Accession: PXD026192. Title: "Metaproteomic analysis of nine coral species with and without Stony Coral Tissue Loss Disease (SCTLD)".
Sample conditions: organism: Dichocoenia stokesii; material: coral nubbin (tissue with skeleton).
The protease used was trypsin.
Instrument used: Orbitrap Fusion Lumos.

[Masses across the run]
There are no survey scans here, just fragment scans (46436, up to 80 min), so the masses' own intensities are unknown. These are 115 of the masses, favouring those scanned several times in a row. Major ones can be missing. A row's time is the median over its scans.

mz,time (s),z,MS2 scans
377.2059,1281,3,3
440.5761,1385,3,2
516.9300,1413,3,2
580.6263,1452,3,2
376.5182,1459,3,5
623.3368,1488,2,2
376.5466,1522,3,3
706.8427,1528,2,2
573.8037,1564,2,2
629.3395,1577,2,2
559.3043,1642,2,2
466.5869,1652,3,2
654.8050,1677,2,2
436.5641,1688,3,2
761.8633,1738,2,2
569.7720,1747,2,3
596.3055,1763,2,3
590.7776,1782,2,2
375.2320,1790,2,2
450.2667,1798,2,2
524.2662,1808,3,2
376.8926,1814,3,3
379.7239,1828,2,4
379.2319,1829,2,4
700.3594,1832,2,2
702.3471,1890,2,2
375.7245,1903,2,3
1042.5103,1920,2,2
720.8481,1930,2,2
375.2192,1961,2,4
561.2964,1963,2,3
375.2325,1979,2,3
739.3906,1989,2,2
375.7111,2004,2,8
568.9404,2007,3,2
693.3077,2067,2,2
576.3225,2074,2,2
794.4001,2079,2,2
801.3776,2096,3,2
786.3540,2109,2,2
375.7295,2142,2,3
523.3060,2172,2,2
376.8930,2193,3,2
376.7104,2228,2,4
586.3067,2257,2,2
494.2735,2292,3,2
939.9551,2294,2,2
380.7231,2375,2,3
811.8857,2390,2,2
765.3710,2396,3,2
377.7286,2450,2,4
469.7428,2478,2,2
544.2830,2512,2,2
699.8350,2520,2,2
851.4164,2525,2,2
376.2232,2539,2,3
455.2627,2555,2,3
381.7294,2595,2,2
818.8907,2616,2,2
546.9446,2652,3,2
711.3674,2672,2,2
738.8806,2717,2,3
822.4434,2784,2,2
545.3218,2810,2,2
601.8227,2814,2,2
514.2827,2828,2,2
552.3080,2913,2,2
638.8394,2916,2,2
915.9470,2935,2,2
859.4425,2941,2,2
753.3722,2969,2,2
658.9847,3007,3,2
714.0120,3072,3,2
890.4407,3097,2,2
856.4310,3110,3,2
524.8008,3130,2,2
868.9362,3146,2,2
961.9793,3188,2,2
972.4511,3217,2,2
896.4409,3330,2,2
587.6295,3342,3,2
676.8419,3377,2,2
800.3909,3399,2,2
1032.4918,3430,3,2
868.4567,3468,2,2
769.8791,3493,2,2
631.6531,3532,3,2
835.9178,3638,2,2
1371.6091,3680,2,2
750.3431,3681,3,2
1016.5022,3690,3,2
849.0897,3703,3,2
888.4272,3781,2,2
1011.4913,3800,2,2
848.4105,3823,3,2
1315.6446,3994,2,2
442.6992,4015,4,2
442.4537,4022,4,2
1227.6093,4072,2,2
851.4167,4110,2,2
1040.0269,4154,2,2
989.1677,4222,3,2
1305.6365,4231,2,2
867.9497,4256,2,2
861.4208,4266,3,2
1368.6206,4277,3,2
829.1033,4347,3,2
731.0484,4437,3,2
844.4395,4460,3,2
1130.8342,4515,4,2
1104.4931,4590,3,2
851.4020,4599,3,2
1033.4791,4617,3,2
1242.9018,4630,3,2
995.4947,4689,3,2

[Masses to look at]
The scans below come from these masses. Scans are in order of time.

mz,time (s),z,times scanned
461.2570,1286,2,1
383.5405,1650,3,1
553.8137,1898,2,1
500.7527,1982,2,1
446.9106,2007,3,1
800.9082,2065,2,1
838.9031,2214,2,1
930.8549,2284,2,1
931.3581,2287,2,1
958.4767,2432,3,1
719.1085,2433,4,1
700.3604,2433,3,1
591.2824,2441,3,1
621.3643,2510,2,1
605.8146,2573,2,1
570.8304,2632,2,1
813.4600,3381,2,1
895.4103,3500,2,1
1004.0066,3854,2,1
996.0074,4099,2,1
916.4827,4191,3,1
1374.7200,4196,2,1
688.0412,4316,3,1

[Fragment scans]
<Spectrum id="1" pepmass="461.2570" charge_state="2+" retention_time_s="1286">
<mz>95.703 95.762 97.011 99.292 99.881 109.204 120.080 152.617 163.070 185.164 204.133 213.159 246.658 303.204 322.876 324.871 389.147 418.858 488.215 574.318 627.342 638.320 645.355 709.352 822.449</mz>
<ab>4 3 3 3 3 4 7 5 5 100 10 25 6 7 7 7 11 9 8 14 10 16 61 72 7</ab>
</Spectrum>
Ranking:
- VIASM[+15.9949]TVGK [moderate]
Annotation: 185.164 [a2], 204.133 [y2], 213.159 [b2], 303.204 [y3], 574.318 [y6-CH4SO], 638.320 [y6], 645.355 [y7-CH4SO], 709.352 [y7], 822.449 [y8]

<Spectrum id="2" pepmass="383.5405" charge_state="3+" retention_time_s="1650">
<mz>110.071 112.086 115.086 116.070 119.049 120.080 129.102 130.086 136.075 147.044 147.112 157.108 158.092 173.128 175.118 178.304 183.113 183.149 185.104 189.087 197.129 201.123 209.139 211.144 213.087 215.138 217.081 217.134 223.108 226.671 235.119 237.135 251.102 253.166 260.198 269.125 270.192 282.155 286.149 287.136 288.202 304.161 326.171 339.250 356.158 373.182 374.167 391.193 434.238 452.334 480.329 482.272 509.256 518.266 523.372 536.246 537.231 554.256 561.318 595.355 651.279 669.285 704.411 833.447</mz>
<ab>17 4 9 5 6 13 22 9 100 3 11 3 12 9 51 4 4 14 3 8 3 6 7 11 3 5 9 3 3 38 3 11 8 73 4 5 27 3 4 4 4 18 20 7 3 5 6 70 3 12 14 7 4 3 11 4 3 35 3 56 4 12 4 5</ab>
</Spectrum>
Ranking:
- LRPLDYSER [very strong]
Annotation: 112.086 [imm. R-NH3], 136.075 [imm. Y], 157.108 [y1-H2O], 158.092 [y1-NH3], 175.118 [y1], 183.149 [PL-CO internal], 189.087 [SE-CO internal], 211.144 [PL internal], 217.081 [SE internal], 223.108 [YS-CO internal], 251.102 [YS internal], 253.166 [b2-NH3], 270.192 [b2], 286.149 [y2-H2O], 287.136 [y2-NH3], 304.161 [y2], 326.171 [PLD internal], 339.250 [a3], 373.182 [y3-H2O], 374.167 [y3-NH3], 391.193 [y3], 452.334 [a4], 480.329 [b4], 482.272 [RPLD internal], 509.256 [y8-H2O(2+)], 518.266 [y8(2+)], 536.246 [y4-H2O], 537.231 [y4-NH3], 554.256 [y4], 595.355 [b5], 651.279 [y5-H2O], 669.285 [y5]

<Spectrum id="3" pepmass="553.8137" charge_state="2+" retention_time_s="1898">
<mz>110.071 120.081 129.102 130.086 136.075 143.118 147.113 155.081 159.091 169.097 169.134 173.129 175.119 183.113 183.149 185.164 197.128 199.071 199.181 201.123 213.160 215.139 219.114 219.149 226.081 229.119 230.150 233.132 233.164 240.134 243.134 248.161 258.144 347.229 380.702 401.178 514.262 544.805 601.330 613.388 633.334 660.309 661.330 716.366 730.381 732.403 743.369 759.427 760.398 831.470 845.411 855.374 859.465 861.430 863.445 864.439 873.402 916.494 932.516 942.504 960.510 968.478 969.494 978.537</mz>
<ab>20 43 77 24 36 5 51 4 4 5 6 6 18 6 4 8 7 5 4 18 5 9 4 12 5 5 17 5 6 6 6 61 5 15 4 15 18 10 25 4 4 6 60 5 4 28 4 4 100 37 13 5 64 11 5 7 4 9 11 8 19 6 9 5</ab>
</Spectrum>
Ranking:
- REDIFVVTK [very strong]
Annotation: 120.081 [imm. F], 129.102 [y1-H2O], 130.086 [y1-NH3], 147.113 [y1], 173.129 [VT-CO internal], 183.113 [VT-H2O internal], 201.123 [VT internal], 215.139 [y4-NH3(2+)], 229.119 [DI internal], 230.150 [y2-H2O], 248.161 [y2], 347.229 [y3], 380.702 [b6(2+)], 401.178 [b3], 514.262 [b4], 544.805 [precursor-H2O(2+)], 633.334 [a5], 661.330 [b5], 732.403 [a6], 743.369 [b6-NH3], 760.398 [b6], 831.470 [a7], 859.465 [b7], 932.516 [y8-H2O], 942.504 [b8-H2O], 960.510 [b8]

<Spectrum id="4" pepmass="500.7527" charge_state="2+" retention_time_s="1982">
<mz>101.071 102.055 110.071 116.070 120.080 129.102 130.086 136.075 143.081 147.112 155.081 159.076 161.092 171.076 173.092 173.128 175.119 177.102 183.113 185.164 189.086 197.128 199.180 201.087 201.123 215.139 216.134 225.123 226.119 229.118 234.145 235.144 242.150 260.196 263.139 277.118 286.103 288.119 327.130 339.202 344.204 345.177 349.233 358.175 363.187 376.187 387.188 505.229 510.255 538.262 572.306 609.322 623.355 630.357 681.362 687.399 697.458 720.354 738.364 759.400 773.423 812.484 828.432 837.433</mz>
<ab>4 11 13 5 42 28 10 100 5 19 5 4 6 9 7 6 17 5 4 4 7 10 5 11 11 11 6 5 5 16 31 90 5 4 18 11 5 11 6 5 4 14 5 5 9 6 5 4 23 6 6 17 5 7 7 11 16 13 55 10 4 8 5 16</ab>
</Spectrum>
Ranking:
- YVEVFESK [very strong]
Annotation: 102.055 [imm. E], 120.080 [imm. F], 129.102 [y1-H2O], 130.086 [y1-NH3], 136.075 [imm. Y], 147.112 [y1], 201.123 [VE-CO internal], 216.134 [y2-H2O], 229.118 [VE internal], 234.145 [y2], 235.144 [a2], 263.139 [b2], 277.118 [FE internal], 345.177 [y3-H2O], 358.175 [EVF-H2O internal], 363.187 [y3], 376.187 [EVF internal], 505.229 [EVFE internal], 510.255 [y4], 609.322 [y5], 720.354 [y6-H2O], 738.364 [y6], 837.433 [y7]

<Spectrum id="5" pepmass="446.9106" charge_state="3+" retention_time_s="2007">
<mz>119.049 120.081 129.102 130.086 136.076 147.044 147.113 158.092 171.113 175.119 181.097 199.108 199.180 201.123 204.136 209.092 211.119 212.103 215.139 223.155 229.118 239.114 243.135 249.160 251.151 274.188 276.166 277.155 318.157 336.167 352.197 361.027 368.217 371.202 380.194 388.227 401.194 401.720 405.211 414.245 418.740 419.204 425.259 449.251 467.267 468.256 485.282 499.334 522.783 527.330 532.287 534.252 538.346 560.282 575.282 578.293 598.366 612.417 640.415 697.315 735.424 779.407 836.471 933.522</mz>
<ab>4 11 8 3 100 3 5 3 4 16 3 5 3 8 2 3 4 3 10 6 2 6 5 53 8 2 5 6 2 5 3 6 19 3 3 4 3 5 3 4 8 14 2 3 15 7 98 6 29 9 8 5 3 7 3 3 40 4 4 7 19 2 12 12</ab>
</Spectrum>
Ranking:
- YIEPTHLPNVR [weak]
- YIEPTHIPNVR [very weak]
Mass alone cannot separate the I and L versions.
Annotation (best match): 136.076 [imm. Y], 158.092 [y1-NH3], 171.113 [PT-CO internal], 175.119 [y1], 181.097 [PT-H2O internal], 199.108 [PT internal], 211.119 [TH-CO internal], 212.103 [PN internal], 215.139 [IE-CO internal], 223.155 [HL-CO internal], 239.114 [TH internal], 243.135 [IE internal], 249.160 [a2], 251.151 [HL internal], 274.188 [y2], 277.155 [b2], 318.157 [PTH-H2O internal], 336.167 [PTH internal], 352.197 [THL internal], 368.217 [y6(2+)], 371.202 [y3-NH3], 388.227 [y3], 418.740 [y7(2+)], 449.251 [PTHL internal], 467.267 [y8(2+)], 468.256 [y4-NH3], 485.282 [y4], 522.783 [y9-H2O(2+)], 598.366 [y5], 735.424 [y6], 836.471 [y7], 933.522 [y8]

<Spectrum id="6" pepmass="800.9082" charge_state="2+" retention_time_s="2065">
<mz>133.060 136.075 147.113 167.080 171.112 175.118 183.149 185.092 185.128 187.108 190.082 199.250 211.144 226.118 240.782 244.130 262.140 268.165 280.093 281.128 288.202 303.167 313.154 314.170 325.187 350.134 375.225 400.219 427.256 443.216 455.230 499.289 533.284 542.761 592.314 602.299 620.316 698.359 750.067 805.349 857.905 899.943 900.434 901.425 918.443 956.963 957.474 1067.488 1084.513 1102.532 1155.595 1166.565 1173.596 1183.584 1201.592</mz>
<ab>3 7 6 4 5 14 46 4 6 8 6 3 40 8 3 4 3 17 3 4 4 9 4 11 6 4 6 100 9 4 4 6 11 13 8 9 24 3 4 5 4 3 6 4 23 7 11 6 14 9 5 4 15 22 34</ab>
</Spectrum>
Ranking:
- IGPQHSPSNPSVPLGGG [very strong]
Annotation: 133.060 [y2], 167.080 [SP-H2O internal], 171.112 [b2], 183.149 [PL-CO internal], 185.092 [SP internal], 187.108 [SV internal], 190.082 [y3], 211.144 [PL internal], 226.118 [PQ internal], 268.165 [b3], 303.167 [y4], 325.187 [PLGG internal], 400.219 [y5], 499.289 [y6], 533.284 [b5], 542.761 [b11-H2O(2+)], 602.299 [b6-H2O], 620.316 [b6], 900.434 [b9-H2O], 901.425 [b9-NH3], 918.443 [b9], 1084.513 [b11-H2O], 1102.532 [b11], 1173.596 [a12], 1183.584 [b12-H2O], 1201.592 [b12]

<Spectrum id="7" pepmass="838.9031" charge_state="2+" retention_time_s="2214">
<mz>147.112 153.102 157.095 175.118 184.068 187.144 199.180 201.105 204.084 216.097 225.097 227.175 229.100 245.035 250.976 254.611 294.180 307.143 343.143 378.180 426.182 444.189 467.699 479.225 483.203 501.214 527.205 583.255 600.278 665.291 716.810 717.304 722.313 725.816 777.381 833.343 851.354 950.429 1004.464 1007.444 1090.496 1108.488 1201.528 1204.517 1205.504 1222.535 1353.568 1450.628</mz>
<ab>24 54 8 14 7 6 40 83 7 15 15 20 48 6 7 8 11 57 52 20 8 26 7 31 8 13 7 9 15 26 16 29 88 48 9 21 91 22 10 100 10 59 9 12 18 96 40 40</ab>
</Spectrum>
Ranking:
- LLPMNTGVEGGETAC[+57.0215]K [very strong]
Annotation: 147.112 [y1], 157.095 [GV internal], 199.180 [a2], 201.105 [PM-CO internal], 216.097 [NT internal], 227.175 [b2], 229.100 [PM internal], 307.143 [y2], 343.143 [PMN internal], 378.180 [y3], 426.182 [y8(2+)], 444.189 [PMNT internal], 479.225 [y4], 501.214 [PMNTG internal], 600.278 [PMNTGV internal], 665.291 [y6], 716.810 [y14-H2O(2+)], 717.304 [y14-NH3(2+)], 722.313 [y7], 725.816 [y14(2+)], 833.343 [y8-H2O], 851.354 [y8], 950.429 [y9], 1007.444 [y10], 1108.488 [y11], 1204.517 [y12-H2O], 1205.504 [y12-NH3], 1222.535 [y12], 1353.568 [y13], 1450.628 [y14]

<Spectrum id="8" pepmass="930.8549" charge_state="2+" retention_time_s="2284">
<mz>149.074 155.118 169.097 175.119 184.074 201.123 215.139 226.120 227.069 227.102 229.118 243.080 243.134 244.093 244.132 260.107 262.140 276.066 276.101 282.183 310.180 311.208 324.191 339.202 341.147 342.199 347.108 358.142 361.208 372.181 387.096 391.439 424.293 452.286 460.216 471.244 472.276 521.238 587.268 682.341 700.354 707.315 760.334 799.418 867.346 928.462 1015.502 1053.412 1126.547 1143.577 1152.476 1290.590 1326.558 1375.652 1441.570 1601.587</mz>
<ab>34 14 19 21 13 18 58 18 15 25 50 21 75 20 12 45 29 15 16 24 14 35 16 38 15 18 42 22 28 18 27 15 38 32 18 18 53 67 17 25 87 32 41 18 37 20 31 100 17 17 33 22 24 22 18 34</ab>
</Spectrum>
Ranking:
- M[+15.9949]QC[+57.0215]DASVGEC[+57.0215]WC[+57.0215]VDK [strong]
- M[+15.9949]QC[+57.0215]DSAVGEC[+57.0215]WC[+57.0215]VDK [very weak]
The fragments do not clearly separate these candidates.
Annotation (best match): 244.132 [y2-H2O], 262.140 [y2], 276.101 [b2], 361.208 [y3], 521.238 [y4], 707.315 [y5], 867.346 [y6], 1053.412 [y8], 1152.476 [y9]

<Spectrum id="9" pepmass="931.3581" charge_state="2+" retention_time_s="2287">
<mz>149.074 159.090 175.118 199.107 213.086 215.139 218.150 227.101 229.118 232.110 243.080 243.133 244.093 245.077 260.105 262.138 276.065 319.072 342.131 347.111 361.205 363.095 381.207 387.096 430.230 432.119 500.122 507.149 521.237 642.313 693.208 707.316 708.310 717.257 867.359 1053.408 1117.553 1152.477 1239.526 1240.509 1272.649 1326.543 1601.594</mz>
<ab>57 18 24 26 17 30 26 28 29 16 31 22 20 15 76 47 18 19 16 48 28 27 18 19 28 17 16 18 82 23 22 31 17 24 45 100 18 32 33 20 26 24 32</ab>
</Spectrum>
Ranking:
- M[+15.9949]QC[+57.0215]DASVGEC[+57.0215]WC[+57.0215]VDK isolated at M+1 [very strong]
Annotation: 159.090 [imm. W], 262.138 [y2], 361.205 [y3], 507.149 [C[+57.0215]WC[+57.0215] internal], 521.237 [y4], 707.316 [y5], 1053.408 [y8], 1152.477 [y9]

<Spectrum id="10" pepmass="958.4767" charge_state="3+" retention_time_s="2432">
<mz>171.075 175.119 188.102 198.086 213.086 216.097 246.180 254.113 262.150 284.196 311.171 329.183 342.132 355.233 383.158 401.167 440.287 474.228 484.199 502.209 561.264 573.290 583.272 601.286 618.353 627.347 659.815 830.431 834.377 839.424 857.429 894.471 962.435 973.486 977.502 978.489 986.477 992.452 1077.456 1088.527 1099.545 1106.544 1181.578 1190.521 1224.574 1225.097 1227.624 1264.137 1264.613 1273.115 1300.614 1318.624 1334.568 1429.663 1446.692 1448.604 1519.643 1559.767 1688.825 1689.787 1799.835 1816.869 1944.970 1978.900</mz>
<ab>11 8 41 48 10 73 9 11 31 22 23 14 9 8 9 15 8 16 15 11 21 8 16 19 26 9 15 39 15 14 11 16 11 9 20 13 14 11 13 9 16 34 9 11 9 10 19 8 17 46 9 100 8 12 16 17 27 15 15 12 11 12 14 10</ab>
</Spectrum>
Ranking:
- NTLPSSETVKQELQPDEFPDRSEVK [very strong]
Annotation: 188.102 [a2], 198.086 [b2-H2O], 213.086 [PD internal], 216.097 [b2], 246.180 [y2], 311.171 [b3-H2O], 329.183 [b3], 401.167 [PSSE internal], 583.272 [b6-NH3], 618.353 [y5], 659.815 [y11(2+)], 830.431 [y7], 977.502 [y8], 1088.527 [y9-H2O], 1106.544 [y9], 1224.574 [y21(2+)], 1264.137 [y22-H2O(2+)], 1264.613 [y22-NH3(2+)], 1273.115 [y22(2+)], 1300.614 [y11-H2O], 1318.624 [y11], 1429.663 [y12-NH3], 1446.692 [y12], 1559.767 [y13], 1688.825 [y14], 1799.835 [y15-NH3], 1816.869 [y15], 1944.970 [y16]

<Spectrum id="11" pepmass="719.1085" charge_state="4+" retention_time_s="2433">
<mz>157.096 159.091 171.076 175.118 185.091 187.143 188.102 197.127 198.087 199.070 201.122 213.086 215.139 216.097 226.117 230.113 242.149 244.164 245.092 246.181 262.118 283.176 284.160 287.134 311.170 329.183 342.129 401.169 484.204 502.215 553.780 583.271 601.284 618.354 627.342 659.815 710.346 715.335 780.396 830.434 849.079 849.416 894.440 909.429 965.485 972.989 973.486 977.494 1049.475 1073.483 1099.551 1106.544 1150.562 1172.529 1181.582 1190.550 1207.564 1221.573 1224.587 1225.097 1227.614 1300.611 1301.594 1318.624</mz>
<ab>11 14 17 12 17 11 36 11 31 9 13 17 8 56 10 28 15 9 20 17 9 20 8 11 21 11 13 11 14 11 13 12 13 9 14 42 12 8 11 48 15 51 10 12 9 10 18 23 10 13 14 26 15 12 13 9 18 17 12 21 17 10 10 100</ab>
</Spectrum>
The same neutral mass as scan 10, in a different charge state and at about the same time. Shared peaks include scan 10's y2, y5, y7, y8, y9, y11, y11(2+) and y21(2+).
Ranking:
- NTLPSSETVKQELQPDEFPDRSEVK [very strong]
Annotation: 157.096 [PS-CO internal], 185.091 [PS internal], 187.143 [TL-CO internal], 188.102 [a2], 197.127 [TL-H2O internal], 198.087 [b2-H2O], 199.070 [b2-NH3], 201.122 [TV internal], 213.086 [PD internal], 215.139 [TL internal], 216.097 [b2], 226.117 [QP internal], 242.149 [LQ internal], 246.181 [y2], 311.170 [b3-H2O], 329.183 [b3], 342.129 [PDE internal], 502.215 [PSSET internal], 553.780 [y9(2+)], 583.271 [b6-NH3], 601.284 [PSSETV internal], 618.354 [y5], 659.815 [y11(2+)], 715.335 [y12-NH3(2+)], 830.434 [y7], 849.079 [y22(3+)], 972.989 [y16(2+)], 973.486 [y16(2+) isotope], 977.494 [y8], 1106.544 [y9], 1221.573 [y10], 1224.587 [y21(2+)], 1225.097 [y21(2+) isotope], 1300.611 [y11-H2O], 1301.594 [y11-NH3], 1318.624 [y11]

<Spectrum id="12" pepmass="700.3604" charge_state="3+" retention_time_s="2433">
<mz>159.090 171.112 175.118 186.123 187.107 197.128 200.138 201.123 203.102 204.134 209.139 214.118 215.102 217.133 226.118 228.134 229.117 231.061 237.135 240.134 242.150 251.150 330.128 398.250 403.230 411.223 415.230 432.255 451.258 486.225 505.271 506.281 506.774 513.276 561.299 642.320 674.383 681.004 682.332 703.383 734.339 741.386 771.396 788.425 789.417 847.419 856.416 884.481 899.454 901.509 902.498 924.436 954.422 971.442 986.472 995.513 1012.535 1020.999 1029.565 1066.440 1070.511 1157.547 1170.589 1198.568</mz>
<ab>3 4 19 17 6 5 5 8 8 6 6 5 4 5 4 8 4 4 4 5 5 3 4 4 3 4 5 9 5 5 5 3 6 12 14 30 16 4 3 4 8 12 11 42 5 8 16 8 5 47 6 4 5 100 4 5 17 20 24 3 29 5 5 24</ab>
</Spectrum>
Ranking:
- RLQDEVDDVQLNLEKER [very strong]
Annotation: 175.118 [y1], 187.107 [VD-CO internal], 200.138 [VQ-CO internal], 201.123 [EV-CO internal], 215.102 [VD internal], 228.134 [VQ internal], 229.117 [EV internal], 231.061 [DD internal], 242.150 [LQ internal], 330.128 [VDD internal], 398.250 [b3], 415.230 [y3-NH3], 432.255 [y3], 451.258 [y7(2+)], 486.225 [b8(2+)], 506.281 [y8-H2O(2+)], 506.774 [y8-NH3(2+)], 513.276 [b4], 561.299 [y4], 642.320 [b5], 674.383 [y5], 741.386 [b6], 771.396 [y6-NH3], 788.425 [y6], 856.416 [b7], 884.481 [y7-NH3], 901.509 [y7], 954.422 [b8-NH3], 971.442 [b8], 1012.535 [y8-NH3], 1029.565 [y8], 1070.511 [b9], 1198.568 [b10]

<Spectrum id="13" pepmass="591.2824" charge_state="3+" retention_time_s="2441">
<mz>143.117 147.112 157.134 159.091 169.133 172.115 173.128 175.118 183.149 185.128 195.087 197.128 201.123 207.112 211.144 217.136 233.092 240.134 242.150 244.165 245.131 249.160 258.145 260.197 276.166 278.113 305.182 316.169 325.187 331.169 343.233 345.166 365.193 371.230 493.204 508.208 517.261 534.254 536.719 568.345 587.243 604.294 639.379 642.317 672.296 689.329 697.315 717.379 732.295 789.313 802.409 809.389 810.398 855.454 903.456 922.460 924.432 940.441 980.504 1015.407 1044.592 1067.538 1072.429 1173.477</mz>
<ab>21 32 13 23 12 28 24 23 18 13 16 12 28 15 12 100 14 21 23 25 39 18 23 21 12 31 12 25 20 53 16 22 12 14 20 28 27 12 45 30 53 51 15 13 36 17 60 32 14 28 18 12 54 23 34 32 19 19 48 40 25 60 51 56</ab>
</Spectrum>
Ranking:
- MIALGITGPEGHEMC[+57.0215]R [very strong]
Annotation: 175.118 [y1], 217.136 [a2], 242.150 [ALG internal], 245.131 [b2], 316.169 [b3], 508.208 [y8(2+)], 536.719 [y9(2+)], 587.243 [y10(2+)], 672.296 [y12(2+)], 732.295 [y5], 789.313 [y6], 1015.407 [y8], 1072.429 [y9], 1173.477 [y10]

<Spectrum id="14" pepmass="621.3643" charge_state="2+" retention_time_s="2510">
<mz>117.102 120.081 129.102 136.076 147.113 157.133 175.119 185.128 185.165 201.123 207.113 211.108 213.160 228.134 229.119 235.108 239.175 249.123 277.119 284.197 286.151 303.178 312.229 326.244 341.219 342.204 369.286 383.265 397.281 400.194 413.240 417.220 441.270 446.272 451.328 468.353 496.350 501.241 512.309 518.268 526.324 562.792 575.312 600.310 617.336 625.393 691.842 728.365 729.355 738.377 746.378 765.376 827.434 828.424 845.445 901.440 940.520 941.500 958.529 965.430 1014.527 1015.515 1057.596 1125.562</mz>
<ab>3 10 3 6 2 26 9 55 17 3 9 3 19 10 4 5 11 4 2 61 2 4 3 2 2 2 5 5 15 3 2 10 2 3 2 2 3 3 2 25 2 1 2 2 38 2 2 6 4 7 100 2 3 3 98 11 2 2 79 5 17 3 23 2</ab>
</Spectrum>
Ranking:
- ALVLVEVTNQR [very strong]
Annotation: 157.133 [a2], 175.119 [y1], 185.128 [b2], 185.165 [LV-CO internal], 201.123 [VT internal], 211.108 [VE-H2O internal], 213.160 [LV internal], 229.119 [VE internal], 284.197 [b3], 286.151 [y2-NH3], 303.178 [y2], 312.229 [VLV internal], 326.244 [LVL internal], 342.204 [LVE internal], 369.286 [a4], 397.281 [b4], 400.194 [y3-NH3], 417.220 [y3], 441.270 [VLVE internal], 468.353 [a5], 496.350 [b5], 501.241 [y4-NH3], 518.268 [y4], 600.310 [y5-NH3], 617.336 [y5], 625.393 [b6], 728.365 [y6-H2O], 729.355 [y6-NH3], 746.378 [y6], 827.434 [y7-H2O], 828.424 [y7-NH3], 845.445 [y7], 940.520 [y8-H2O], 941.500 [y8-NH3], 958.529 [y8], 1057.596 [y9]

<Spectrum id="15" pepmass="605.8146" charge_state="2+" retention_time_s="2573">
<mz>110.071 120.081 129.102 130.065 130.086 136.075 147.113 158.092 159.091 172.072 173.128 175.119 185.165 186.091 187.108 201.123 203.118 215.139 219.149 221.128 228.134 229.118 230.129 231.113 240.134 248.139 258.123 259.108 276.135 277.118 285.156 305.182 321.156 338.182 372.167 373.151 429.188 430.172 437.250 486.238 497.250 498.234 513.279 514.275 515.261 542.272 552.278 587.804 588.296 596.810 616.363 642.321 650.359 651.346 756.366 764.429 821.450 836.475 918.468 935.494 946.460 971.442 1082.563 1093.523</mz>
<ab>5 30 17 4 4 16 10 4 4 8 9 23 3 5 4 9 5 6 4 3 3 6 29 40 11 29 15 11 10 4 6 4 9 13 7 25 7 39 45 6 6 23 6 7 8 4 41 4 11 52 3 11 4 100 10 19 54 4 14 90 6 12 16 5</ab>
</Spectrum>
Ranking:
- QFNGIVDVYR [very strong]
Annotation: 120.081 [imm. F], 136.075 [imm. Y], 158.092 [y1-NH3], 172.072 [NG internal], 175.119 [y1], 248.139 [a2], 258.123 [b2-H2O], 259.108 [b2-NH3], 276.135 [b2], 285.156 [NGI internal], 321.156 [y2-NH3], 338.182 [y2], 372.167 [b3-H2O], 373.151 [b3-NH3], 429.188 [b4-H2O], 430.172 [b4-NH3], 437.250 [y3], 542.272 [b5-H2O], 552.278 [y4], 596.810 [precursor-H2O(2+)], 642.321 [b6-NH3], 651.346 [y5], 756.366 [b7-H2O], 764.429 [y6], 821.450 [y7], 918.468 [y8-NH3], 935.494 [y8], 1082.563 [y9]

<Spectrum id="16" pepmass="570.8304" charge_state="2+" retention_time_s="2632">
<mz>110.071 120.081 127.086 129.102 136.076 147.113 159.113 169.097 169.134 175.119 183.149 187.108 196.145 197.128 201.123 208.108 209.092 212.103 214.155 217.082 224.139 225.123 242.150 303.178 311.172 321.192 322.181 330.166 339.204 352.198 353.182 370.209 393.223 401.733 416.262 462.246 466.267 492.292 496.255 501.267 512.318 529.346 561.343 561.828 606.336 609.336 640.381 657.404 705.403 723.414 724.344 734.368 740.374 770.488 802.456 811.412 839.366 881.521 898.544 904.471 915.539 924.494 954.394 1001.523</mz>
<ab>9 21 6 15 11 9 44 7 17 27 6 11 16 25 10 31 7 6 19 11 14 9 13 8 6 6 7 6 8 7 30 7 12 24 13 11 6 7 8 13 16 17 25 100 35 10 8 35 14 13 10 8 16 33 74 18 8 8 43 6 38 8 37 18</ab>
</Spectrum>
Ranking:
- QPLPVNVAFR [very strong]
Annotation: 120.081 [imm. F], 175.119 [y1], 208.108 [b2-H2O], 209.092 [b2-NH3], 311.172 [PVN internal], 321.192 [b3-H2O], 339.204 [b3], 393.223 [y3], 401.733 [y7(2+)], 492.292 [y4], 561.828 [precursor-H2O(2+)], 606.336 [y5], 705.403 [y6], 802.456 [y7], 915.539 [y8]
Looks chimeric with: TDLAMLYASR [z=2] - 217.082 [b2], 330.166 [b3], 496.255 [y4], 609.336 [y5], 740.374 [y6], 811.412 [y7], 924.494 [y8]

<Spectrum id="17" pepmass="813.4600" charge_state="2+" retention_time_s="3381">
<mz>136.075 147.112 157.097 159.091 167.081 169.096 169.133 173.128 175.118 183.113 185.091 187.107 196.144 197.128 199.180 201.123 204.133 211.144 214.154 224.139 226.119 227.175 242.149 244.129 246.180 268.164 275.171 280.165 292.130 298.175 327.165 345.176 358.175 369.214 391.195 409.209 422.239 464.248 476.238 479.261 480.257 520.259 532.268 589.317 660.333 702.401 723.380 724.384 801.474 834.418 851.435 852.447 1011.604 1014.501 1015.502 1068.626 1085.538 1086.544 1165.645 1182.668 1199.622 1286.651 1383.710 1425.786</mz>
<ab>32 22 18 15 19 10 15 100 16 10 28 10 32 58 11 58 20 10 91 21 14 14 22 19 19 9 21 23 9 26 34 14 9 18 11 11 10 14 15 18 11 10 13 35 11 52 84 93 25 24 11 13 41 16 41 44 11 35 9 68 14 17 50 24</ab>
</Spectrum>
Ranking:
- TVSGVNGPLVILDDVK [very strong]
Annotation: 147.112 [y1], 173.128 [a2], 183.113 [b2-H2O], 201.123 [b2], 226.119 [VSG-H2O internal], 244.129 [VSG internal], 246.180 [y2], 268.164 [GPL internal], 327.165 [b4-H2O], 345.176 [b4], 476.238 [y4], 589.317 [y5], 702.401 [y6], 801.474 [y7], 1011.604 [y9], 1068.626 [y10], 1165.645 [y11-NH3], 1182.668 [y11], 1425.786 [y14]
Looks chimeric with: QLPSLAYQPFGFAGK [z=2] - 204.133 [y2], 242.149 [b2], 275.171 [y3], 422.239 [y4], 479.261 [y5], 723.380 [y7], 851.435 [y8], 1014.501 [y9], 1085.538 [y10]

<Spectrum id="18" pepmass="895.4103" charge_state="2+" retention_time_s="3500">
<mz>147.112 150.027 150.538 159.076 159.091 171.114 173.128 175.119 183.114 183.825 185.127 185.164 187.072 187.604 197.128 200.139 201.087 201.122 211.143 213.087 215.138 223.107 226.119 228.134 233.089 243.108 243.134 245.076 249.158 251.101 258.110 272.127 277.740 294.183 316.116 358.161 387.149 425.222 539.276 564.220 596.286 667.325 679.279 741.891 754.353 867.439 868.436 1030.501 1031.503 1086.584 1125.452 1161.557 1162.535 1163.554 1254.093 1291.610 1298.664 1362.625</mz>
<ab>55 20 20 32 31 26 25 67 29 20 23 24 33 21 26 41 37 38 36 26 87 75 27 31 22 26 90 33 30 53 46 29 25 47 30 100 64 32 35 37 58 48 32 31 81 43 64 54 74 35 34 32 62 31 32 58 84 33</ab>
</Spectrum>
Ranking:
- LEDAAEMYISAGNMFK [very strong]
Annotation: 147.112 [y1], 215.138 [a2], 243.108 [AGN internal], 243.134 [b2], 258.110 [DAA internal], 294.183 [y2], 316.116 [EDA internal], 358.161 [b3], 387.149 [EDAA internal], 425.222 [y3], 596.286 [y5], 667.325 [y6], 754.353 [y7], 867.439 [y8], 1030.501 [y9]

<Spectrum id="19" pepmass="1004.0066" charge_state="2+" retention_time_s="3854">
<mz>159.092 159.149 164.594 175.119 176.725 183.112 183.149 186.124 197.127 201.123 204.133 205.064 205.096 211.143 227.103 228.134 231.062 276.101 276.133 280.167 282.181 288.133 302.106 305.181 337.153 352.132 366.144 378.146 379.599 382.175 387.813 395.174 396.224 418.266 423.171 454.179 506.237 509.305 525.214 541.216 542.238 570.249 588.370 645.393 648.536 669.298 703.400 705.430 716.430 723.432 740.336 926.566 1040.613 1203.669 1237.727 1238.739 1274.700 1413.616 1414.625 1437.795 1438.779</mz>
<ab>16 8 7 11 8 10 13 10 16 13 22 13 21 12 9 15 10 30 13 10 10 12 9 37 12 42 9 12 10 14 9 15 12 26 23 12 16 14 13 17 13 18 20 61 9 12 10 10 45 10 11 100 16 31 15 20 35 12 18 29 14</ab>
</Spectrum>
Ranking:
- FGM[+15.9949]AFYAYNPLAGGILTGK [weak]
- FGM[+15.9949]AFYAYNPLAGGLLTGK [weak]
Mass alone cannot separate the I and L versions.
Annotation (best match): 183.149 [PL-CO internal], 186.124 [y2-H2O], 204.133 [y2], 205.064 [GM[+15.9949] internal], 205.096 [b2], 211.143 [PL internal], 228.134 [GGI internal], 276.101 [GM[+15.9949]A internal], 282.181 [PLA internal], 288.133 [b3-CH4SO], 305.181 [y3], 352.132 [b3], 382.175 [AFY internal], 395.174 [a4], 396.224 [NPLA internal], 418.266 [y4], 423.171 [b4], 506.237 [b5-CH4SO], 509.305 [PLAGGI internal], 588.370 [y6], 645.393 [y7], 669.298 [b6-CH4SO], 716.430 [y8], 740.336 [b7-CH4SO], 926.566 [y10], 1040.613 [y11], 1203.669 [y12], 1274.700 [y13], 1437.795 [y14]

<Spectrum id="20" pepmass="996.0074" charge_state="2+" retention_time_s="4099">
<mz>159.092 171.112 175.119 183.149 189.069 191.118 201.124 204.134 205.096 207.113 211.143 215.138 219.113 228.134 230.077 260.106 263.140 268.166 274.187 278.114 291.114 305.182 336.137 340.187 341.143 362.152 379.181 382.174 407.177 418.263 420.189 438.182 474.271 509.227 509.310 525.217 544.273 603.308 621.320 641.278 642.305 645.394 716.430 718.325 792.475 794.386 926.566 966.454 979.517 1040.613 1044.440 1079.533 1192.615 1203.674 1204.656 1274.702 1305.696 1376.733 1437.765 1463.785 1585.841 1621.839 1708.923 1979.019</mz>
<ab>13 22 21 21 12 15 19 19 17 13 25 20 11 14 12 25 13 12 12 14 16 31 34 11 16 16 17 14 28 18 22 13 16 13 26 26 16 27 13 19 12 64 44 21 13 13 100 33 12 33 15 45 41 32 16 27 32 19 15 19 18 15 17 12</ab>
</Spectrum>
Ranking:
- FGMAFYAYNPLAGGILTGK [weak]
- FGMAFYAYNPLAGGLLTGK [weak]
Mass alone cannot separate the I and L versions.
Annotation (best match): 204.134 [y2], 205.096 [b2], 228.134 [GGI internal], 260.106 [GMA internal], 305.182 [y3], 336.137 [b3], 379.181 [a4], 382.174 [AFY internal], 407.177 [b4], 418.263 [y4], 509.310 [PLAGGI internal], 645.394 [y7], 716.430 [y8], 926.566 [y10], 1040.613 [y11], 1203.674 [y12], 1274.702 [y13], 1437.765 [y14]

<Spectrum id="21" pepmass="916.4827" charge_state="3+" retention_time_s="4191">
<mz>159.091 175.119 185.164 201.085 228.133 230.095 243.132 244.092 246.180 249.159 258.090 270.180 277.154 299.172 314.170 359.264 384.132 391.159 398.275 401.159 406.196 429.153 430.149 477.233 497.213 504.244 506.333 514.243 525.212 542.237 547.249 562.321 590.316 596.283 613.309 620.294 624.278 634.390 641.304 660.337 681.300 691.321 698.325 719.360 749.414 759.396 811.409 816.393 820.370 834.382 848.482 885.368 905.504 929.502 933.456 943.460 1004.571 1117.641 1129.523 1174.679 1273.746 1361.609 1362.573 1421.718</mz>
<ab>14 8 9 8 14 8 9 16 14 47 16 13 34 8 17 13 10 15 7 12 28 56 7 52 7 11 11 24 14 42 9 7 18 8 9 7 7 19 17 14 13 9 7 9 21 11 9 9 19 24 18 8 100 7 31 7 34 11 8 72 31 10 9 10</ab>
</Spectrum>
Ranking:
- YIEAIEDVPC[+57.0215]GNIVGLVGVDQFLVK [very strong]
Annotation: 201.085 [EA internal], 228.133 [NI internal], 230.095 [PC[+57.0215]-CO internal], 243.132 [IE internal], 244.092 [DQ internal], 246.180 [y2], 249.159 [a2], 258.090 [PC[+57.0215] internal], 270.180 [IVG internal], 277.154 [b2], 314.170 [IEA internal], 359.264 [y3], 391.159 [DQF internal], 406.196 [b3], 429.153 [PC[+57.0215]GN internal], 477.233 [b4], 504.244 [DQFL internal], 506.333 [y4], 542.237 [PC[+57.0215]GNI internal], 562.321 [a5], 590.316 [b5], 634.390 [y5], 641.304 [PC[+57.0215]GNIV internal], 719.360 [b6], 749.414 [y6], 834.382 [b7], 848.482 [y7], 905.504 [y8], 933.456 [b8], 1004.571 [y9], 1174.679 [y11], 1273.746 [y12], 1361.609 [b12]

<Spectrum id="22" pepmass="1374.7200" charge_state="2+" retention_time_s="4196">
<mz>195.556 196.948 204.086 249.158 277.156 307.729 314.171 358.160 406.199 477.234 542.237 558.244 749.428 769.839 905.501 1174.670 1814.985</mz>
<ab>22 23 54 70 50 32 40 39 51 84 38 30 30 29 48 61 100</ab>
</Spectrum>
Ranking:
- YIEAIEDVPC[+57.0215]GNIVGLVGVDQFLVK isolated at M+1 [strong]
Annotation: 249.158 [a2], 277.156 [b2], 314.171 [IEA internal], 358.160 [IED internal], 406.199 [b3], 477.234 [b4], 542.237 [PC[+57.0215]GNI internal], 749.428 [y6], 905.501 [y8], 1174.670 [y11], 1814.985 [y17]

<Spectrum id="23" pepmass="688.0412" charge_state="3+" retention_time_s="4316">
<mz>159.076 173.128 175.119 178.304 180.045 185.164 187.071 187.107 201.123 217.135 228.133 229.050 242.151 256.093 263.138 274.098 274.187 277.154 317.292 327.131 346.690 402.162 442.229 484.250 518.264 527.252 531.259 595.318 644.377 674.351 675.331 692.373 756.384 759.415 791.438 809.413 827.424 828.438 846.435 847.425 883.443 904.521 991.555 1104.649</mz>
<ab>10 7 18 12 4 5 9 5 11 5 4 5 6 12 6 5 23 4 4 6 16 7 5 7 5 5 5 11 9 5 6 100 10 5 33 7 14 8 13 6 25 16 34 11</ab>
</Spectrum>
Ranking:
- DASAGLVAAAMISIVPGYISR [very strong]
Annotation: 159.076 [a2], 173.128 [IS-CO internal], 175.119 [y1], 187.071 [b2], 201.123 [IS internal], 242.151 [AGL internal], 256.093 [b3-H2O], 274.098 [b3], 277.154 [YI internal], 327.131 [b4-H2O], 346.690 [y6(2+)], 402.162 [b5], 595.318 [y5], 674.351 [y6-H2O], 692.373 [y6], 756.384 [b9], 791.438 [y7], 809.413 [b10-H2O], 827.424 [b10], 904.521 [y8], 991.555 [y9], 1104.649 [y10]

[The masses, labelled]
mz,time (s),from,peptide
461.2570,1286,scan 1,VIASM[+15.9949]TVGK (uncertain)
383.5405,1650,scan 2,LRPLDYSER
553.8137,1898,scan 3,REDIFVVTK
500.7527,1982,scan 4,YVEVFESK
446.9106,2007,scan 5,YIEPTHLPNVR (I or L uncertain)
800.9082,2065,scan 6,IGPQHSPSNPSVPLGGG
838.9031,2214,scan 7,LLPMNTGVEGGETAC[+57.0215]K
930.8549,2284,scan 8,M[+15.9949]QC[+57.0215]DASVGEC[+57.0215]WC[+57.0215]VDK
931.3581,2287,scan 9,M[+15.9949]QC[+57.0215]DASVGEC[+57.0215]WC[+57.0215]VDK isolated at M+1
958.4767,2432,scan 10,NTLPSSETVKQELQPDEFPDRSEVK
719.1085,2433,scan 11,NTLPSSETVKQELQPDEFPDRSEVK
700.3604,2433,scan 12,RLQDEVDDVQLNLEKER
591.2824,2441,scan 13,MIALGITGPEGHEMC[+57.0215]R
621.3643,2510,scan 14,ALVLVEVTNQR
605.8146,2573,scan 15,QFNGIVDVYR
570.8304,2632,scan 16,QPLPVNVAFR
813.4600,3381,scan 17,TVSGVNGPLVILDDVK
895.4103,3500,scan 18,LEDAAEMYISAGNMFK
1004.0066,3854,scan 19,FGM[+15.9949]AFYAYNPLAGGILTGK (I or L uncertain)
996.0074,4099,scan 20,FGMAFYAYNPLAGGILTGK (I or L uncertain)
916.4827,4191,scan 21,YIEAIEDVPC[+57.0215]GNIVGLVGVDQFLVK
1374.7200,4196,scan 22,YIEAIEDVPC[+57.0215]GNIVGLVGVDQFLVK isolated at M+1
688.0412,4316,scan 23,DASAGLVAAAMISIVPGYISR